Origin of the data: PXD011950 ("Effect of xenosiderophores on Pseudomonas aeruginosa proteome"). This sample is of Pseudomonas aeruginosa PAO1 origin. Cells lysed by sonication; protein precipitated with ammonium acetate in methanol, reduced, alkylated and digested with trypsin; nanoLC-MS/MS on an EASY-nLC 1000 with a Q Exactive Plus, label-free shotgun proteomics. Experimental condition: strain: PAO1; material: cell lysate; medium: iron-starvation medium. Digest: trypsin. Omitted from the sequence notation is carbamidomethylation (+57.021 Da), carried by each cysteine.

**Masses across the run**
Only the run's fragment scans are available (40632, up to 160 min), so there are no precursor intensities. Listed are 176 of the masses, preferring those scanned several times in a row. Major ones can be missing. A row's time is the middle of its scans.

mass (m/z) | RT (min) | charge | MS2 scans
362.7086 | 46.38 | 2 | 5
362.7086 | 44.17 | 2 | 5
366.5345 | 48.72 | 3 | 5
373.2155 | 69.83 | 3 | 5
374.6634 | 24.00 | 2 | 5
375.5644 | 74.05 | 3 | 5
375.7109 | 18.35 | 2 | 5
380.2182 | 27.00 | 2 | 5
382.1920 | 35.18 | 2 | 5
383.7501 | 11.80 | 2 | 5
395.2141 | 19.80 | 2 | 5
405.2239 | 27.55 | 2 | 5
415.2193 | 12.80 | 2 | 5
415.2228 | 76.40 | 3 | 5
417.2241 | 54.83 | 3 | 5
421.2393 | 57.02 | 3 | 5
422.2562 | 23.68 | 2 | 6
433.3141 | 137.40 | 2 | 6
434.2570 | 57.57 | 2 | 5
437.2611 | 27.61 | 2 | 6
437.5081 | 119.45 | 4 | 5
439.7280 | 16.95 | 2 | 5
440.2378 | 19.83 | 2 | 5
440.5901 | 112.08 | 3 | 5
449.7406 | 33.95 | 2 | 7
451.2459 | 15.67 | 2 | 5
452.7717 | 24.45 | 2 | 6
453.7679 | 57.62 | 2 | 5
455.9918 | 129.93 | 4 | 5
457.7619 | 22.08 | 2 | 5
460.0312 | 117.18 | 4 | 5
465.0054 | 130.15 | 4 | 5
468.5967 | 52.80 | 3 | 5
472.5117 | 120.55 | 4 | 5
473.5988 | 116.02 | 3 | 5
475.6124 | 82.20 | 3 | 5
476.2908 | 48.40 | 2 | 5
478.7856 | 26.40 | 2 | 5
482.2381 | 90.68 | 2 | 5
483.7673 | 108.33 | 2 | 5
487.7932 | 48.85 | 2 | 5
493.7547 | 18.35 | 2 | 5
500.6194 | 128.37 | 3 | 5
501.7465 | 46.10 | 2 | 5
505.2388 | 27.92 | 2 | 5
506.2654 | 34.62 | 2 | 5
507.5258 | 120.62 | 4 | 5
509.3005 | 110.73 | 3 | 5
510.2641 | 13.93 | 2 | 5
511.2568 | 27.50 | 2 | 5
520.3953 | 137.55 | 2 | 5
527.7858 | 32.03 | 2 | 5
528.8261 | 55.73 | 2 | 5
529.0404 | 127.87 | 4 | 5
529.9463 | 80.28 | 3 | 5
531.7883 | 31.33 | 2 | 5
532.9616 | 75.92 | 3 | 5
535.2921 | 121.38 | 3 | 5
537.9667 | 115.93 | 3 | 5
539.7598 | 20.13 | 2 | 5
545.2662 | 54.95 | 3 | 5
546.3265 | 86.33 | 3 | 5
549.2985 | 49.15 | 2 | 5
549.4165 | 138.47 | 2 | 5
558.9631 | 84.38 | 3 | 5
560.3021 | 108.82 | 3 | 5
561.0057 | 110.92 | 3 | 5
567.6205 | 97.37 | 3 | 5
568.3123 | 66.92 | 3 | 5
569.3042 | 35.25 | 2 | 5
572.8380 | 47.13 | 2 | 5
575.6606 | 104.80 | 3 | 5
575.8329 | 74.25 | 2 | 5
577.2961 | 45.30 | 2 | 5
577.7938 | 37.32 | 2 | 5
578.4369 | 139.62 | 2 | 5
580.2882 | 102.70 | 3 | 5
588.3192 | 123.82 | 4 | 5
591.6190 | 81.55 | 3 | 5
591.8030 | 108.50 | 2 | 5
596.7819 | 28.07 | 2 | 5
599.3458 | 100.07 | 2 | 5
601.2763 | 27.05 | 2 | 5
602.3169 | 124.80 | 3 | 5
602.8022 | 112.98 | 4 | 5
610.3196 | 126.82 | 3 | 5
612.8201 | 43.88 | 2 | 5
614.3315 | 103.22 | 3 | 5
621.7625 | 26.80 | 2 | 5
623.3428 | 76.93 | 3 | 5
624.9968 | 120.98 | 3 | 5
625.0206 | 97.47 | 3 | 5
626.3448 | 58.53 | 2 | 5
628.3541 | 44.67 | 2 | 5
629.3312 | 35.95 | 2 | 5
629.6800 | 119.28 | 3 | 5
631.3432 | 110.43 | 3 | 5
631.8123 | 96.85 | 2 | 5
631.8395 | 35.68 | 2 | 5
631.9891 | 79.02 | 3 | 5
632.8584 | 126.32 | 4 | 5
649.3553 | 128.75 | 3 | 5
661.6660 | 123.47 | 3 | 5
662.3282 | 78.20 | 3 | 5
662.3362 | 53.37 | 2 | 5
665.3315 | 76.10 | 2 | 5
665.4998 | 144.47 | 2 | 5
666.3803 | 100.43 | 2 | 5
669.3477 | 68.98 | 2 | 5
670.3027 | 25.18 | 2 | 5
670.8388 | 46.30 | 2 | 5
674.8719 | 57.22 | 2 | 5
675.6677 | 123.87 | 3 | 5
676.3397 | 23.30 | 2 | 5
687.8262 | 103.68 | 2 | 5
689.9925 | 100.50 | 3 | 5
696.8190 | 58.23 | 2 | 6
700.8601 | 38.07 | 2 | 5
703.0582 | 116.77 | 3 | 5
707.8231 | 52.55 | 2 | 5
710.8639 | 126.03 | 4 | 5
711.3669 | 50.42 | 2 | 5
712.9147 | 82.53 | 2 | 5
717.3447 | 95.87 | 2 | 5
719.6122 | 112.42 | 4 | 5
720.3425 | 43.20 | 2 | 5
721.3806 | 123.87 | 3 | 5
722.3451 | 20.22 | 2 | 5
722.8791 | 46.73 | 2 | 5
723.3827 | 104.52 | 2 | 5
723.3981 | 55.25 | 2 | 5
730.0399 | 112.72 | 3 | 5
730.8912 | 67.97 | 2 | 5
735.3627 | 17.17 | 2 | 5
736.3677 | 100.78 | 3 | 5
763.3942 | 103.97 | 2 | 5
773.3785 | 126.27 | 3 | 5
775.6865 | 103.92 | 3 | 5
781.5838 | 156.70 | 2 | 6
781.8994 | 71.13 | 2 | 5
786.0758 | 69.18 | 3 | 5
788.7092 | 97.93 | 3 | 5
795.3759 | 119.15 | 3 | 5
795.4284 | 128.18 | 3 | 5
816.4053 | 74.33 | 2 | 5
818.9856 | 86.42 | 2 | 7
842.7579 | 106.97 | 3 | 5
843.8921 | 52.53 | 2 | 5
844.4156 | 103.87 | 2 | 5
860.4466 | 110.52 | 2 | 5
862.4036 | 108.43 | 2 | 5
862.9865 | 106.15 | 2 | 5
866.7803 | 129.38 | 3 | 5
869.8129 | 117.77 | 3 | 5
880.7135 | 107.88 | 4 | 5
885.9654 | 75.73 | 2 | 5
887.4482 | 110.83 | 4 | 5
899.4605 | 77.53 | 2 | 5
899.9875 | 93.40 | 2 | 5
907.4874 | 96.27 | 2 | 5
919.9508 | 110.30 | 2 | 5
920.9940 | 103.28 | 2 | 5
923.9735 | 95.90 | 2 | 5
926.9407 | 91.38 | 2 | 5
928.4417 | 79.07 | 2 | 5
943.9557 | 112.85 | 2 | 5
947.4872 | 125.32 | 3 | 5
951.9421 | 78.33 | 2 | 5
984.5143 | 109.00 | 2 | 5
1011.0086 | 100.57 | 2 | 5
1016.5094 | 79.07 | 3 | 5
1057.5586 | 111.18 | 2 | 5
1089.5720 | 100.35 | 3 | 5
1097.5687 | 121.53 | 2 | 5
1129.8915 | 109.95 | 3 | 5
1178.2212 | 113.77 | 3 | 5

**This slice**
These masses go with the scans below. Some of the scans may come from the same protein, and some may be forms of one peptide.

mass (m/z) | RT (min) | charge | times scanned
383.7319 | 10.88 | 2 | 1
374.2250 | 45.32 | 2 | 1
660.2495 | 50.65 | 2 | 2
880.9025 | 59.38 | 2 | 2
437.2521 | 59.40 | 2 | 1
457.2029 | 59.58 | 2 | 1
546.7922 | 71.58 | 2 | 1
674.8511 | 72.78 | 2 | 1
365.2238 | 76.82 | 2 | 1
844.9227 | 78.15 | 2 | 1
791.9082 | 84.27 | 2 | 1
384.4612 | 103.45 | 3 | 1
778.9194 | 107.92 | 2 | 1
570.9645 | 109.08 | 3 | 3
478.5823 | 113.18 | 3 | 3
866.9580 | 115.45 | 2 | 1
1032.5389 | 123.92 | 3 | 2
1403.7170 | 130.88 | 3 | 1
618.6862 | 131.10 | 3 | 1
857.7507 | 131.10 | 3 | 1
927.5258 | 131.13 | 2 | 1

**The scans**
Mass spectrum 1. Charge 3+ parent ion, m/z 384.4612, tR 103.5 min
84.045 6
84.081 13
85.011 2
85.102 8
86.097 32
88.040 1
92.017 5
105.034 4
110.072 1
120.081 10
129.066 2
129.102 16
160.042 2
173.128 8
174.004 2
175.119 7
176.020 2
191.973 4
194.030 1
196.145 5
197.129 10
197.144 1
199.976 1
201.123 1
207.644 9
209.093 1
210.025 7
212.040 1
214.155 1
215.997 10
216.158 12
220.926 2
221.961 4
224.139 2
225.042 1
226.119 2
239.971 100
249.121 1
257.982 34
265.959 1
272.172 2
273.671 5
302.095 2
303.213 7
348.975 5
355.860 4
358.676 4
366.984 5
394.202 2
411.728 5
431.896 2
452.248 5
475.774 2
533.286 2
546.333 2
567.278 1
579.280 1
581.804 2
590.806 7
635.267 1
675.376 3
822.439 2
Ranking: unassigned

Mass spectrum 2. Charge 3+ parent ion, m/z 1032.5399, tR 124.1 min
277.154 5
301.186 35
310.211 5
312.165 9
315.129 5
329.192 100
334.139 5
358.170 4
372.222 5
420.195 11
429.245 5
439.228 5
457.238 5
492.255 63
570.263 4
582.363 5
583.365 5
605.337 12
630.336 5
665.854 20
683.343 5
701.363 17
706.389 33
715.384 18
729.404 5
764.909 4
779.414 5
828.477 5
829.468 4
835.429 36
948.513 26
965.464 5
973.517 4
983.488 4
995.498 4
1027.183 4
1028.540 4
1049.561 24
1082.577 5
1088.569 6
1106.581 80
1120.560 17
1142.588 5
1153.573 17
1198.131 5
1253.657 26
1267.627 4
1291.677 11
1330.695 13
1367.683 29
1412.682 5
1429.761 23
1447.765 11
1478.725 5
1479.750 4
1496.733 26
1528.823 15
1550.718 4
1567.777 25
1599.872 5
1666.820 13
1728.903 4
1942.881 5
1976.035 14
Ranking:
1. VGSGGVMLPNHAPLVVAENFGTLETLYPGR [99%]
Source protein: Luciferase-like monooxygenase (PA2483, Q9I0Z9)
Annotated peaks: 329.192 (y3), 1106.581 (y10), 492.255 (y4), 835.429 (y7), 706.389 (y6), 1367.683 (y12), 948.513 (y8), 1253.657 (y11), 1496.733 (y13), 1567.777 (y14), 1049.561 (y9), 1429.761 (b15), 665.854 (b14 2+), 715.384 (b15 2+), 701.363 (b8), 1120.560 (b12), 1528.823 (b16), 1976.035 (y18), 1330.695 (b14), 1666.820 (y15), 605.337 (y5), 420.195 (internal PNHA), 312.165 (y3-NH3), 1088.569 (y10-H2O), 1599.872 (b17), 277.154 (internal LY), 457.238 (b6), 1478.725 (y13-H2O), 630.336 (internal PNHAPL), 429.245 (a6), 683.343 (b8-H2O), 315.129 (internal AEN), 439.228 (b6-H2O), 1198.131 (y22 2+), 310.211 (internal PLV), 1728.903 (b18), 570.263 (b7-H2O), 995.498 (b20 2+), 764.909 (b16 2+), 1550.718 (y14-NH3), 358.170 (b5)

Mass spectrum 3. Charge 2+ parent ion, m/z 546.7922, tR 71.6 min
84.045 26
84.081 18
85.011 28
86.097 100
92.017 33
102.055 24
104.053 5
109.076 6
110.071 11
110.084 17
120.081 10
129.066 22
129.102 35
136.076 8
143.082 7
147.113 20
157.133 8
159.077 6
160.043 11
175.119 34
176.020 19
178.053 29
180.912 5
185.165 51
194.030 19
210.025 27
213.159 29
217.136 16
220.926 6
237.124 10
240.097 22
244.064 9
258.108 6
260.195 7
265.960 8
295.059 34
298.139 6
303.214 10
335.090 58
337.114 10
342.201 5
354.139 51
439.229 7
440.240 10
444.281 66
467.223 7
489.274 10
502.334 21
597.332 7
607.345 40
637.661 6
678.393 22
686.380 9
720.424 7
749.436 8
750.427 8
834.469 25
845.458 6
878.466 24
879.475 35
Ranking: unidentified

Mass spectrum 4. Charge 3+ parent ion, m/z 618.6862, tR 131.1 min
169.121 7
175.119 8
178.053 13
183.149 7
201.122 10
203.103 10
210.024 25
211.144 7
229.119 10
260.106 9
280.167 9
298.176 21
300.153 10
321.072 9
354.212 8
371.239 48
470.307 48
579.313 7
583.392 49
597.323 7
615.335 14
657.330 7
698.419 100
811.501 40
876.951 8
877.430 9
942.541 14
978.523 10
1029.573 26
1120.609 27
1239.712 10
Ranking:
1. TTLADIPLSMLDLVPVR [99%]
Source protein: Luciferase-like monooxygenase (PA2483, Q9I0Z9)
Annotated peaks: 698.419 (y6), 583.392 (y5), 470.307 (y4), 371.239 (y3), 811.501 (y7), 1029.573 (y9), 298.176 (b3-H2O), 942.541 (y8), 615.335 (b6), 300.153 (internal LAD), 203.103 (b2), 1239.712 (y11), 229.119 (internal DI), 201.122 (internal LS), 175.119 (y1), 354.212 (y3-NH3), 657.330 (internal PLSMLD), 211.144 (internal IP), 183.149 (internal IP-CO), 597.323 (b6-H2O)

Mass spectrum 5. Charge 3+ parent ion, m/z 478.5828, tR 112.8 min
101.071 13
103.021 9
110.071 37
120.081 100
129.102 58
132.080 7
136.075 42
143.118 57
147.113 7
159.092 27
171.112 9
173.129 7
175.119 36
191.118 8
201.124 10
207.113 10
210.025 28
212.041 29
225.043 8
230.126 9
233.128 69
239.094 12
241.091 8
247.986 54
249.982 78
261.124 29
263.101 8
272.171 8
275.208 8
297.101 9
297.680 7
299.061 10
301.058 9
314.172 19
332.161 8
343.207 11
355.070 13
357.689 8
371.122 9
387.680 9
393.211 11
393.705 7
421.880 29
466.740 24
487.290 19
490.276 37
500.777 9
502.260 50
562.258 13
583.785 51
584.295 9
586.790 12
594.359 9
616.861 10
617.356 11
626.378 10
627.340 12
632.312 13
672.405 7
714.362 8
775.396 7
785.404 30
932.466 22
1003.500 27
Ranking:
1. GLPYAFASHFAPR [99%]
Source protein: Luciferase-like monooxygenase (PA2483, Q9I0Z9)
Annotated peaks: 120.081 (Imm-F), 233.128 (internal PY-CO), 143.118 (a2), 583.785 (y10 2+), 502.260 (b5), 136.075 (Imm-Y), 110.071 (Imm-H), 490.276 (y4), 175.119 (y1), 785.404 (y7), 421.880 (y11 3+), 261.124 (internal PY), 1003.500 (y9), 466.740 (y8 2+), 932.466 (y8), 314.172 (y5 2+), 632.312 (y11 2+), 627.340 (y5), 343.207 (y3), 393.211 (y7 2+), 171.112 (b2), 714.362 (y6), 272.171 (y2), 357.689 (y6 2+), 332.161 (internal PYA)

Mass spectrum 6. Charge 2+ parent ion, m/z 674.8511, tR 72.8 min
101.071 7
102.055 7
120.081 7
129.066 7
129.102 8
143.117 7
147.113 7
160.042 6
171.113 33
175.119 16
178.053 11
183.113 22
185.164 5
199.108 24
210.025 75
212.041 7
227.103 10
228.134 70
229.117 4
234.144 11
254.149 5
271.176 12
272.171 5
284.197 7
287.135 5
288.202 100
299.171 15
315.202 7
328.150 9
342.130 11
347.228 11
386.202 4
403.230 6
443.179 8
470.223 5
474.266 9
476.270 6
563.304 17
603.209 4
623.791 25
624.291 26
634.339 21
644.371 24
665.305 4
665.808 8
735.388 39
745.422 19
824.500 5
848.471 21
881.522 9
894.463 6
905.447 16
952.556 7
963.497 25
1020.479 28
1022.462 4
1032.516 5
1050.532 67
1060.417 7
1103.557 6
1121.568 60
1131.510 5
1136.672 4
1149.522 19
Ranking:
1. GAVASDLTASELSK [99%]
Source protein: Oxaloacetate decarboxylase (PA4872, Q9HUU1)
Annotated peaks: 228.134 (b3), 1050.532 (y10), 1121.568 (y11), 735.388 (y7), 963.497 (y9), 634.339 (y6), 848.471 (y8), 563.304 (y5), 299.171 (b4), 271.176 (a4), 234.144 (y2), 347.228 (y3), 129.102 (y1-H2O), 147.113 (y1), 101.071 (a2), 102.055 (Imm-E), 129.066 (b2), 476.270 (y4), 1103.557 (y11-H2O), 1032.516 (y10-H2O), 386.202 (b5)
Probably mixed in: TPEDCTGLADIR (2+), giving 175.119 (y1), 199.108 (b2), 288.202 (y2), 328.150 (b3), 403.230 (y3), 443.179 (b4), 474.266 (y4), 603.209 (b5), 644.371 (y6), 745.422 (y7), 905.447 (y8), 1020.479 (y9), 1060.417 (b10), 1149.522 (y10)

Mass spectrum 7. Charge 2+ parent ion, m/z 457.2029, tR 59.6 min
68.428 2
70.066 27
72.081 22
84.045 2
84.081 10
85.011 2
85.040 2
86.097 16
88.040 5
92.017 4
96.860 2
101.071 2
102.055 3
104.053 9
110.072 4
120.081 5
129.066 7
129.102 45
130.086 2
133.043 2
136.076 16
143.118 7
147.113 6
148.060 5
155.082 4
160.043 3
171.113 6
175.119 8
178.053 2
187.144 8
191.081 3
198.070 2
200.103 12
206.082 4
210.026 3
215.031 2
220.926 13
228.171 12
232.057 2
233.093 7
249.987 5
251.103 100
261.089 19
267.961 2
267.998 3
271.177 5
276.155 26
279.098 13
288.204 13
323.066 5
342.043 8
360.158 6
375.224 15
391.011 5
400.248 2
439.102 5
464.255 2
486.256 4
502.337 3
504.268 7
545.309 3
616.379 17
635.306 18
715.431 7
Ranking:
1. DYMEVKE [99%]
Source protein: Oxaloacetate decarboxylase (PA4872, Q9HUU1)
Annotated peaks: 251.103 (a2), 276.155 (y2), 72.081 (Imm-V), 261.089 (b2-H2O), 635.306 (y5), 136.076 (Imm-Y), 375.224 (y3), 279.098 (b2), 228.171 (internal VK), 84.081 (Imm-K-NH3), 104.053 (Imm-M), 504.268 (y4), 360.158 (internal MEV), 88.040 (a1), 148.060 (y1), 486.256 (y4-H2O), 102.055 (Imm-E), 84.045 (Imm-E-H2O)

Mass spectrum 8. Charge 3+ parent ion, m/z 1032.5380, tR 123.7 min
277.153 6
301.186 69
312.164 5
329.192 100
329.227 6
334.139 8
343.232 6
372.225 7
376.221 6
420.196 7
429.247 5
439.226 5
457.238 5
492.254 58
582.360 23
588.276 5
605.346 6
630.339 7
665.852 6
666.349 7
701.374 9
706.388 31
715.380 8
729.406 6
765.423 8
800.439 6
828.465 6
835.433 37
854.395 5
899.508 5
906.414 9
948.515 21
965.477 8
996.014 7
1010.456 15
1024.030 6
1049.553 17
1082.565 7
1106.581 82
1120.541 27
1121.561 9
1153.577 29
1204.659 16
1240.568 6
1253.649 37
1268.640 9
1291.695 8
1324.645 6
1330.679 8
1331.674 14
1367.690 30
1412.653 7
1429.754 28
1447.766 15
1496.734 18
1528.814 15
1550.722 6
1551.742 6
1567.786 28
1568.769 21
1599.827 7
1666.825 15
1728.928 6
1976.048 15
Same precursor as scan 2 and at about the same time. Shared peaks include that scan's y9, y10, y11, y12, y13, y14, y15 and y18.
Ranking:
1. VGSGGVMLPNHAPLVVAENFGTLETLYPGR [99%]
Source protein: Luciferase-like monooxygenase (PA2483, Q9I0Z9)
Annotated peaks: 329.192 (y3), 1106.581 (y10), 492.254 (y4), 1253.649 (y11), 835.433 (y7), 706.388 (y6), 1367.690 (y12), 1429.754 (b15), 1567.786 (y14), 1120.541 (b12), 948.515 (y8), 1496.734 (y13), 1049.553 (y9), 1666.825 (y15), 1528.814 (b16), 1976.048 (y18), 701.374 (b8), 1330.679 (b14), 715.380 (b15 2+), 420.196 (internal PNHA), 666.349 (b14 2+ M+1), 1728.928 (b18), 800.439 (b17 2+), 665.852 (b14 2+), 1550.722 (y14-NH3), 277.153 (internal LY), 605.346 (y5), 1024.030 (b21 2+), 312.164 (y3-NH3), 429.247 (a6), 588.276 (b7), 457.238 (b6), 439.226 (b6-H2O)

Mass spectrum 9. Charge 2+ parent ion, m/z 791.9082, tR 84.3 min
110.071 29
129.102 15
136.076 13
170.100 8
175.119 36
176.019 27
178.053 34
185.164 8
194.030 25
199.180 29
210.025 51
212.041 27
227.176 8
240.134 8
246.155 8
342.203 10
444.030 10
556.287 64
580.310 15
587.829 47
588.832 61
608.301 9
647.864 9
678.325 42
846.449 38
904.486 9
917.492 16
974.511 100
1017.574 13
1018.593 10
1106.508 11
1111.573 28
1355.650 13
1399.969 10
Ranking:
1. LIDEHGADCIVLAR via the M+1 peak [99%]
Source protein: Formyltetrahydrofolate deformylase (purU1, Q9HW87)
Annotated peaks: 974.511 (y9), 556.287 (y10 2+), 678.325 (y12 2+), 846.449 (y7), 175.119 (y1), 110.071 (Imm-H), 199.180 (a2), 1111.573 (y10), 917.492 (y8), 580.310 (a5), 1355.650 (y12), 1106.508 (b10-H2O), 342.203 (b3), 608.301 (b5), 227.176 (b2), 246.155 (y2)

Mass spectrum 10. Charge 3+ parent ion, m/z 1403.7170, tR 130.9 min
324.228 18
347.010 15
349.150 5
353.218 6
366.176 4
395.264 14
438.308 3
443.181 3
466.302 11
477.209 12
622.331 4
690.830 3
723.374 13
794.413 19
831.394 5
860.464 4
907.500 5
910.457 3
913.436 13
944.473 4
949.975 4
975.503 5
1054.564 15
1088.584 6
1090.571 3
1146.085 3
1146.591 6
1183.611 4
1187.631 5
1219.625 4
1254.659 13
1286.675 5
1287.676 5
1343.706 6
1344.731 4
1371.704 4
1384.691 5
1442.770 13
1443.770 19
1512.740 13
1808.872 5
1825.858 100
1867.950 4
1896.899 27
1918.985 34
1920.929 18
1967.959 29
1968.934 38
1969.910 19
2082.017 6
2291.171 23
Ranking:
1. SNFQPSAVLDKPYAMIGVPLIAAPTDEEAEFLATTAFQR [90%]
Source protein: Luciferase-like monooxygenase (PA2483, Q9I0Z9)
Annotated peaks: 1825.858 (y16), 1918.985 (b18), 1967.959 (y18), 1896.899 (y17), 2291.171 (y21), 794.413 (y7), 324.228 (internal PLI), 1054.564 (y9), 395.264 (internal PLIA), 1254.659 (y11), 1512.740 (y13), 913.436 (y16 2+), 723.374 (y6), 477.209 (b4), 466.302 (internal PLIAA), 1146.591 (y21 2+ M+1), 353.218 (internal IAAP), 907.500 (y8), 349.150 (b3), 831.394 (b8), 944.473 (b9), 1183.611 (y10), 622.331 (y5), 1146.085 (y21 2+), 443.181 (internal PTDE), 910.457 (b17 2+)

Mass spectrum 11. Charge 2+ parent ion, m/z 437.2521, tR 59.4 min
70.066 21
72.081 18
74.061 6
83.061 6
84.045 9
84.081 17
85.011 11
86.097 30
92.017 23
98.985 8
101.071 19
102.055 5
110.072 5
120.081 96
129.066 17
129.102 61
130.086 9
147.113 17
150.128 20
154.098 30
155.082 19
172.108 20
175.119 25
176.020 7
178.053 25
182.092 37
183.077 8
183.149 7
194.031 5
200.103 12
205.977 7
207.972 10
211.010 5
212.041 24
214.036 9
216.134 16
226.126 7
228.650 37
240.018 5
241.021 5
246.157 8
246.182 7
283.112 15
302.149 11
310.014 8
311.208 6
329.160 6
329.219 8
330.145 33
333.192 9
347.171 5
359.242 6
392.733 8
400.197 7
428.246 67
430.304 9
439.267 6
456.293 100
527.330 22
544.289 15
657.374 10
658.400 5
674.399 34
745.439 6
Ranking:
1. QAFAPIAR [99%]
Source protein: Formyltetrahydrofolate deformylase (purU1, Q9HW87)
Annotated peaks: 456.293 (y4), 120.081 (Imm-F), 428.246 (p-H2O 2+), 182.092 (b2-H2O), 228.650 (y4 2+), 674.399 (y6), 330.145 (b3-NH3), 86.097 (Imm-L/I), 175.119 (y1), 527.330 (y5), 70.066 (Imm-P), 172.108 (a2), 101.071 (a1), 200.103 (b2), 657.374 (y6-NH3), 84.045 (Imm-Q-NH3), 183.077 (b2-NH3), 246.157 (y2), 400.197 (b4-H2O), 745.439 (y7), 439.267 (y4-NH3), 359.242 (y3), 329.160 (b3-H2O), 347.171 (b3)

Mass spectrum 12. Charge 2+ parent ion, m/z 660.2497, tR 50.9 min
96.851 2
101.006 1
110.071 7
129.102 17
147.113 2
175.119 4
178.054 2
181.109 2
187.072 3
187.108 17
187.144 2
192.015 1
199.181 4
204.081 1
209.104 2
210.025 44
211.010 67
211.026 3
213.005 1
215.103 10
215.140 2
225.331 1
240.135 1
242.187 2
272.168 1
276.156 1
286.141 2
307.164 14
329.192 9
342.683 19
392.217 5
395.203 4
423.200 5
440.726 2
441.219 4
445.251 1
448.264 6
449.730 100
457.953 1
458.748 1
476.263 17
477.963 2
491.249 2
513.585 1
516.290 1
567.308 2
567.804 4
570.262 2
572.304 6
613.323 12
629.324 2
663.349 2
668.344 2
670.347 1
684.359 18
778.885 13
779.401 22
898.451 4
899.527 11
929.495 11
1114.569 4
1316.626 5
Ranking: not identified

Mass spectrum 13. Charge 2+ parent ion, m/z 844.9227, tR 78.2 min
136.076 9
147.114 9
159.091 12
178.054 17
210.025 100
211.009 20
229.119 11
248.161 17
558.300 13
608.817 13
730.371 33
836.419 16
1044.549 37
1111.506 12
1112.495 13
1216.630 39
Ranking: unknown

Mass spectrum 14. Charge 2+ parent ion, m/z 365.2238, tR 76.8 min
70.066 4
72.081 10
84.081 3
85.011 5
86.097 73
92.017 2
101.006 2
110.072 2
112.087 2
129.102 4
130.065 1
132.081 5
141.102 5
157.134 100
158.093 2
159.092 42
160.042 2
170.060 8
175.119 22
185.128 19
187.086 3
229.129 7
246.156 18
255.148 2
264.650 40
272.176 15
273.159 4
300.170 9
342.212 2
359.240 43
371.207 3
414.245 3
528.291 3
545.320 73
Ranking: not identified

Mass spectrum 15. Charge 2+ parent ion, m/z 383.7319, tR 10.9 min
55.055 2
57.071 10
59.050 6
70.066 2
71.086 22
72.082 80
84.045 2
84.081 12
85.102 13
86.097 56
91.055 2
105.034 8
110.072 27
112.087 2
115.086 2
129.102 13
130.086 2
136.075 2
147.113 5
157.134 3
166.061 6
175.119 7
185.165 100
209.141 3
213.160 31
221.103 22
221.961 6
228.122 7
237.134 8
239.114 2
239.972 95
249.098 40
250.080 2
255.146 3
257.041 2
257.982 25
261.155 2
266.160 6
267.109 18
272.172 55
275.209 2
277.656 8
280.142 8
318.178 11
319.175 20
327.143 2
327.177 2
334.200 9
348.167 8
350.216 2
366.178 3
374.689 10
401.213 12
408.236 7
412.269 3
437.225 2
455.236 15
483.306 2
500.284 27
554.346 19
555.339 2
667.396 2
Ranking:
1. VLVHGNK [99%]
Source protein: Formyltetrahydrofolate deformylase (purU1, Q9HW87)
Annotated peaks: 185.165 (a2), 72.082 (Imm-V), 86.097 (Imm-L/I), 213.160 (b2), 110.072 (Imm-H), 455.236 (y4), 129.102 (y1-H2O), 84.081 (Imm-K-NH3), 318.178 (y3), 334.200 (y6 2+), 277.656 (y5 2+), 237.134 (internal VH), 228.122 (y4 2+), 147.113 (y1), 209.141 (internal VH-CO), 130.086 (y1-NH3), 350.216 (internal LVH), 437.225 (y4-H2O), 667.396 (y6), 261.155 (y2)

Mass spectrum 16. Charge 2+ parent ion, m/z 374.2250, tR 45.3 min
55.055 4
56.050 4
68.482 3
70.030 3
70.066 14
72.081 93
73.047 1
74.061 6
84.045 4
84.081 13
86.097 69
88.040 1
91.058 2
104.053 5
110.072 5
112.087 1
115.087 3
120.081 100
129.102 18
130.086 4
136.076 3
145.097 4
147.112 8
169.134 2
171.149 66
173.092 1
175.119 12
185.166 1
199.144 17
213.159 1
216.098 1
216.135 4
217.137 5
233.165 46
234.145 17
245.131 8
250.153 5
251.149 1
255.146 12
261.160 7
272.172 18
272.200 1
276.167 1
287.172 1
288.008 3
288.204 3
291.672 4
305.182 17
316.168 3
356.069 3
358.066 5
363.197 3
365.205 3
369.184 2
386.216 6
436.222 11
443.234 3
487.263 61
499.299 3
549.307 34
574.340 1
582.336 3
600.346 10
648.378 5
Ranking:
1. VVLMASK [99%]
Source protein: Formyltetrahydrofolate deformylase (purU1, Q9HW87)
Annotated peaks: 72.081 (Imm-V), 86.097 (Imm-L/I), 171.149 (a2), 549.307 (y5), 129.102 (y1-H2O), 199.144 (b2), 305.182 (y3), 234.145 (y2), 84.081 (Imm-K-NH3), 436.222 (y4), 147.112 (y1), 245.131 (internal LM), 648.378 (y6), 217.137 (internal LM-CO), 104.053 (Imm-M), 216.135 (y2-H2O), 130.086 (y1-NH3), 316.168 (internal LMA), 213.159 (internal VL), 287.172 (y3-H2O), 185.166 (internal VL-CO)

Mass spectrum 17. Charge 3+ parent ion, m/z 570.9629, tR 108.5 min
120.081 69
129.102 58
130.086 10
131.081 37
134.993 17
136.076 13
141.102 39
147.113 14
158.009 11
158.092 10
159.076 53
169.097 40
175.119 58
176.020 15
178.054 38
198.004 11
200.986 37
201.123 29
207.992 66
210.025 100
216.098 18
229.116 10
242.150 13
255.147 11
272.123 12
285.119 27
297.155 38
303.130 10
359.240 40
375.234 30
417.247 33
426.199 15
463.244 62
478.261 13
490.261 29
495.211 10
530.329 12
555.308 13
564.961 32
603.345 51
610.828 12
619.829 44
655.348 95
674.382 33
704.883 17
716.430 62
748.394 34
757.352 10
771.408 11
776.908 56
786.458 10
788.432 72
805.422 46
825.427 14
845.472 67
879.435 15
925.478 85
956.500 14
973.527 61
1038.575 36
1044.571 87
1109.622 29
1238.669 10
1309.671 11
Ranking:
1. TGGSVAEALHNSLDLAR [99%]
Source protein: Luciferase-like monooxygenase (PA2483, Q9I0Z9)
Annotated peaks: 655.348 (y12 2+), 925.478 (y8), 788.432 (y7), 463.244 (y8 2+), 175.119 (y1), 776.908 (y15 2+), 159.076 (b2), 805.422 (y16 2+), 619.829 (y11 2+), 359.240 (y3), 131.081 (a2), 1038.575 (y9), 748.394 (y14 2+), 674.382 (y6), 564.961 (p-H2O 3+), 1109.622 (y10), 201.123 (internal SL), 285.119 (b4-H2O), 216.098 (b3), 704.883 (y13 2+), 555.308 (y10 2+), 610.828 (y11-H2O 2+), 272.123 (internal AEA), 1309.671 (y12), 771.408 (y7-NH3), 158.092 (y1-NH3), 303.130 (b4), 1238.669 (y11), 229.116 (internal LD)

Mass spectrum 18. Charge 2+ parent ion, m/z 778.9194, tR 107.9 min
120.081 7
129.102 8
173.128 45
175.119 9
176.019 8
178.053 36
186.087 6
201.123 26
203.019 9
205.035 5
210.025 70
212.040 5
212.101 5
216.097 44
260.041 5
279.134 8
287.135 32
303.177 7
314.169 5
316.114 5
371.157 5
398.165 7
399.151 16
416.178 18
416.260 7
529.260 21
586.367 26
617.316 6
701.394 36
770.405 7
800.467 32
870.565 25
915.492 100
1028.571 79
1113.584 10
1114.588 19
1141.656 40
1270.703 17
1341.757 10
Ranking:
1. TNAELIDVDAVIQR [99%]
Source protein: Oxaloacetate decarboxylase (PA4872, Q9HUU1)
Annotated peaks: 915.492 (y8), 1028.571 (y9), 216.097 (b2), 1141.656 (y10), 701.394 (y6), 800.467 (y7), 287.135 (b3), 586.367 (y5), 529.260 (b5), 416.178 (b4), 1270.703 (y11), 399.151 (b4-NH3), 175.119 (y1), 416.260 (y3), 303.177 (y2), 398.165 (b4-H2O), 770.405 (p-NH3 2+), 186.087 (internal NA), 314.169 (internal AEL)

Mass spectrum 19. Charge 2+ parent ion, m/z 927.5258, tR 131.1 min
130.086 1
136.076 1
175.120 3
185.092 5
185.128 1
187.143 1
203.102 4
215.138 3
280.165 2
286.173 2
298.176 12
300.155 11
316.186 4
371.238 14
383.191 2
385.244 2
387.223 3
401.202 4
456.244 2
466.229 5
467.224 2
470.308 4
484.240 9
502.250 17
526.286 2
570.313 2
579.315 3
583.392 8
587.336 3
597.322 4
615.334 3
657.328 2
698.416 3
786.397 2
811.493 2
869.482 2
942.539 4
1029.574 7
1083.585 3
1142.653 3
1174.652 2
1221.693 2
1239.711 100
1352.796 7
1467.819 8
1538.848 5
Same neutral mass as scan 4, at another charge and at about the same time. The peaks in common include that scan's y1, y3, y4, y5, y6, y8, y9 and y11.
Ranking:
1. TTLADIPLSMLDLVPVR [99%]
Source protein: Luciferase-like monooxygenase (PA2483, Q9I0Z9)
Annotated peaks: 1239.711 (y11), 502.250 (b5), 371.238 (y3), 298.176 (b3-H2O), 300.155 (internal LAD), 484.240 (b5-H2O), 1467.819 (y13), 583.392 (y5), 1029.574 (y9), 1352.796 (y12), 1538.848 (y14), 185.092 (b2-H2O), 597.322 (b6-H2O), 401.202 (internal TLAD), 203.102 (b2), 316.186 (b3), 942.539 (y8), 470.308 (y4), 387.223 (b4), 587.336 (a6), 175.120 (y1), 1142.653 (y10), 615.334 (b6), 215.138 (internal TL), 698.416 (y6), 657.328 (internal PLSMLD), 1221.693 (y11-H2O), 286.173 (internal TLA), 185.128 (internal LA), 187.143 (internal TL-CO)

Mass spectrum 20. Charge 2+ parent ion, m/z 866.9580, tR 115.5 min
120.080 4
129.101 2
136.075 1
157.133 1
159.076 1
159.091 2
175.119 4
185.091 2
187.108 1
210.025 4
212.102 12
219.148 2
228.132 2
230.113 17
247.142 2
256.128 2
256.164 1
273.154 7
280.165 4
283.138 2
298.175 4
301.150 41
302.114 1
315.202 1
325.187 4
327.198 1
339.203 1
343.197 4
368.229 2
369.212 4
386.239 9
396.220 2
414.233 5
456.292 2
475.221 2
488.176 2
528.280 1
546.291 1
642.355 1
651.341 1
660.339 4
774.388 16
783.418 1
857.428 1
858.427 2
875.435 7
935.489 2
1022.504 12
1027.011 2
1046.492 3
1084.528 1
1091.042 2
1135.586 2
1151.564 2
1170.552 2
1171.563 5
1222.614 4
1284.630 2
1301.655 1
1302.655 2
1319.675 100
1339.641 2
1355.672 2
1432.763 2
Ranking:
1. ASAAIPSLFTPVMQGSR [99%]
Source protein: PNPLA domain-containing protein (PA1640, Q9I385)
Annotated peaks: 1319.675 (y12), 301.150 (b4), 230.113 (b3), 774.388 (y7), 212.102 (b3-H2O), 1022.504 (y9), 386.239 (a5), 875.435 (y8), 273.154 (a4), 414.233 (b5), 120.080 (Imm-F), 1222.614 (y11), 298.175 (internal IPS), 175.119 (y1), 343.197 (internal SAAI), 369.212 (internal AIPS), 660.339 (y12 2+), 280.165 (internal IPS-H2O), 283.138 (b4-H2O), 396.220 (b5-H2O), 185.091 (internal PS), 1135.586 (y10), 1302.655 (y12-NH3), 1432.763 (y13), 1301.655 (y12-H2O), 857.428 (y8-H2O), 256.164 (internal AAI), 159.076 (b2), 546.291 (internal PSLFT), 651.341 (y12-H2O 2+)

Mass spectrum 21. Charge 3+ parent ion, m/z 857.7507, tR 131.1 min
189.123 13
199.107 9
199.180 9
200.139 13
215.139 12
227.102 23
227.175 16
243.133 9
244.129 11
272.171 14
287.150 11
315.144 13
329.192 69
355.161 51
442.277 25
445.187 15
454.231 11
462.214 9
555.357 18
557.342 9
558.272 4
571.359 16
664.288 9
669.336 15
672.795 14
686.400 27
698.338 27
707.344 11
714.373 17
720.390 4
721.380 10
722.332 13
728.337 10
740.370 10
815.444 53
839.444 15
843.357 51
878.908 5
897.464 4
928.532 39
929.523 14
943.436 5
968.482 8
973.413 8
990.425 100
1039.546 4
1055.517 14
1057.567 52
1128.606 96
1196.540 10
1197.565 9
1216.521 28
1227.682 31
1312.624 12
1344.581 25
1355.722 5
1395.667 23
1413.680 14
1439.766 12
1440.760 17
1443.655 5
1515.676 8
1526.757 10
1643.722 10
Ranking:
1. DRLGNGDDFPEQVAELEMLLGPR [90%]
Source protein: Luciferase-like monooxygenase (PA2483, Q9I0Z9)
Annotated peaks: 990.425 (b9), 1128.606 (y10), 329.192 (y3), 815.444 (y7), 1057.567 (y9), 355.161 (internal PEQ), 843.357 (b8), 928.532 (y8), 1227.682 (y11), 1216.521 (b11), 686.400 (y6), 1344.581 (b12), 442.277 (y4), 227.102 (internal PE), 555.357 (y5), 227.175 (internal LL), 672.795 (b12 2+), 272.171 (y2), 722.332 (b13 2+), 215.139 (internal EL-CO), 454.231 (internal PEQV), 728.337 (b7), 1643.722 (b15), 199.180 (internal LL-CO), 199.107 (internal PE-CO), 243.133 (internal EL), 664.288 (b12-NH3 2+), 1443.655 (b13), 1355.722 (y12), 878.908 (b16 2+), 943.436 (b17 2+), 1039.546 (y9-H2O)
Probably mixed in: AKWGPEAVESWATLLG (2+), giving 189.123 (y2), 200.139 (b2), 669.336 (b6), 740.370 (b7), 839.444 (b8), 968.482 (b9), 1055.517 (b10), 1312.624 (b12), 1413.680 (b13), 1526.757 (b14)

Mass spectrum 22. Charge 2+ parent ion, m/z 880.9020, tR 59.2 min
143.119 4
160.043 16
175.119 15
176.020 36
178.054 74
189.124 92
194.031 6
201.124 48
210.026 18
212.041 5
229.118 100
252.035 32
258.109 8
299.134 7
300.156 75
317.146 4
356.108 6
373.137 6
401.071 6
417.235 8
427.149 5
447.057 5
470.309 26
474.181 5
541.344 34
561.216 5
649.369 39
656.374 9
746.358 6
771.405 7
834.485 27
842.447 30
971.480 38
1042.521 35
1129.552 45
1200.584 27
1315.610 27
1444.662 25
Ranking:
1. STQEDASAEADDAPVVR [99%]
Source protein: Type IV pilus assembly ATPase PilB (pilB, P22608)
Annotated peaks: 1129.552 (y11), 971.480 (y9), 1042.521 (y10), 541.344 (y5), 842.447 (y8), 1315.610 (y13), 1200.584 (y12), 470.309 (y4), 1444.662 (y14), 175.119 (y1), 656.374 (y6), 299.134 (b3-H2O), 771.405 (y7), 373.137 (internal QED), 474.181 (internal TQED), 561.216 (b5), 317.146 (b3)

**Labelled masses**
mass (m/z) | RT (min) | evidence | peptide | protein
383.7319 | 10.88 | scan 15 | VLVHGNK | purU1
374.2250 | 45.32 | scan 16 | VVLMASK | purU1
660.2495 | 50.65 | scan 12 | unlabelled | -
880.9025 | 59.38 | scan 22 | STQEDASAEADDAPVVR | pilB
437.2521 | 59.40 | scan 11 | QAFAPIAR | purU1
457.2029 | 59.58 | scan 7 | DYMEVKE | PA4872
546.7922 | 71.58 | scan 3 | unlabelled | -
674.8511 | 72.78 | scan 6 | GAVASDLTASELSK | PA4872
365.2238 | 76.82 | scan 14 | unlabelled | -
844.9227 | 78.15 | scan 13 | unlabelled | -
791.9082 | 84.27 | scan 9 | LIDEHGADCIVLAR via the M+1 peak | purU1
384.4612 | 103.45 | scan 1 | unlabelled | -
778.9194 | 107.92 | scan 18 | TNAELIDVDAVIQR | PA4872
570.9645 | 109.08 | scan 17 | TGGSVAEALHNSLDLAR | Luciferase-like monooxygenase (Q9I0Z9)
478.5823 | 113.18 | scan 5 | GLPYAFASHFAPR | Luciferase-like monooxygenase (Q9I0Z9)
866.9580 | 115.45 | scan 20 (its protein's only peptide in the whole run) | ASAAIPSLFTPVMQGSR | PNPLA domain-containing protein (Q9I385) (rests on one peptide)
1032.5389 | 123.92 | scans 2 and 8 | VGSGGVMLPNHAPLVVAENFGTLETLYPGR | Luciferase-like monooxygenase (Q9I0Z9)
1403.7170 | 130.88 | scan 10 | SNFQPSAVLDKPYAMIGVPLIAAPTDEEAEFLATTAFQR | Luciferase-like monooxygenase (Q9I0Z9)
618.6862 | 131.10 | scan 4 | TTLADIPLSMLDLVPVR | Luciferase-like monooxygenase (Q9I0Z9)
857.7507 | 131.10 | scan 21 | DRLGNGDDFPEQVAELEMLLGPR | Luciferase-like monooxygenase (Q9I0Z9)
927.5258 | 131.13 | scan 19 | TTLADIPLSMLDLVPVR | Luciferase-like monooxygenase (Q9I0Z9)

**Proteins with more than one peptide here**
- Scans 2, 4, 5, 8, 10, 17, 19 and 21: 6 peptides of Luciferase-like monooxygenase (PA2483, Q9I0Z9). These scans cover residues 2-35, 77-106, 128-150, 185-197 and 208-246 of its 333 residues.
- Scans 6, 7 and 18: 3 peptides of Oxaloacetate decarboxylase (PA4872, Q9HUU1). These scans cover residues 160-173, 254-267 and 281-287 of its 287 residues.
- Scans 9, 11, 15 and 16: 4 peptides of Formyltetrahydrofolate deformylase (purU1, Q9HW87). These scans cover residues 65-72, 89-95, 157-170 and 272-278 of its 283 residues.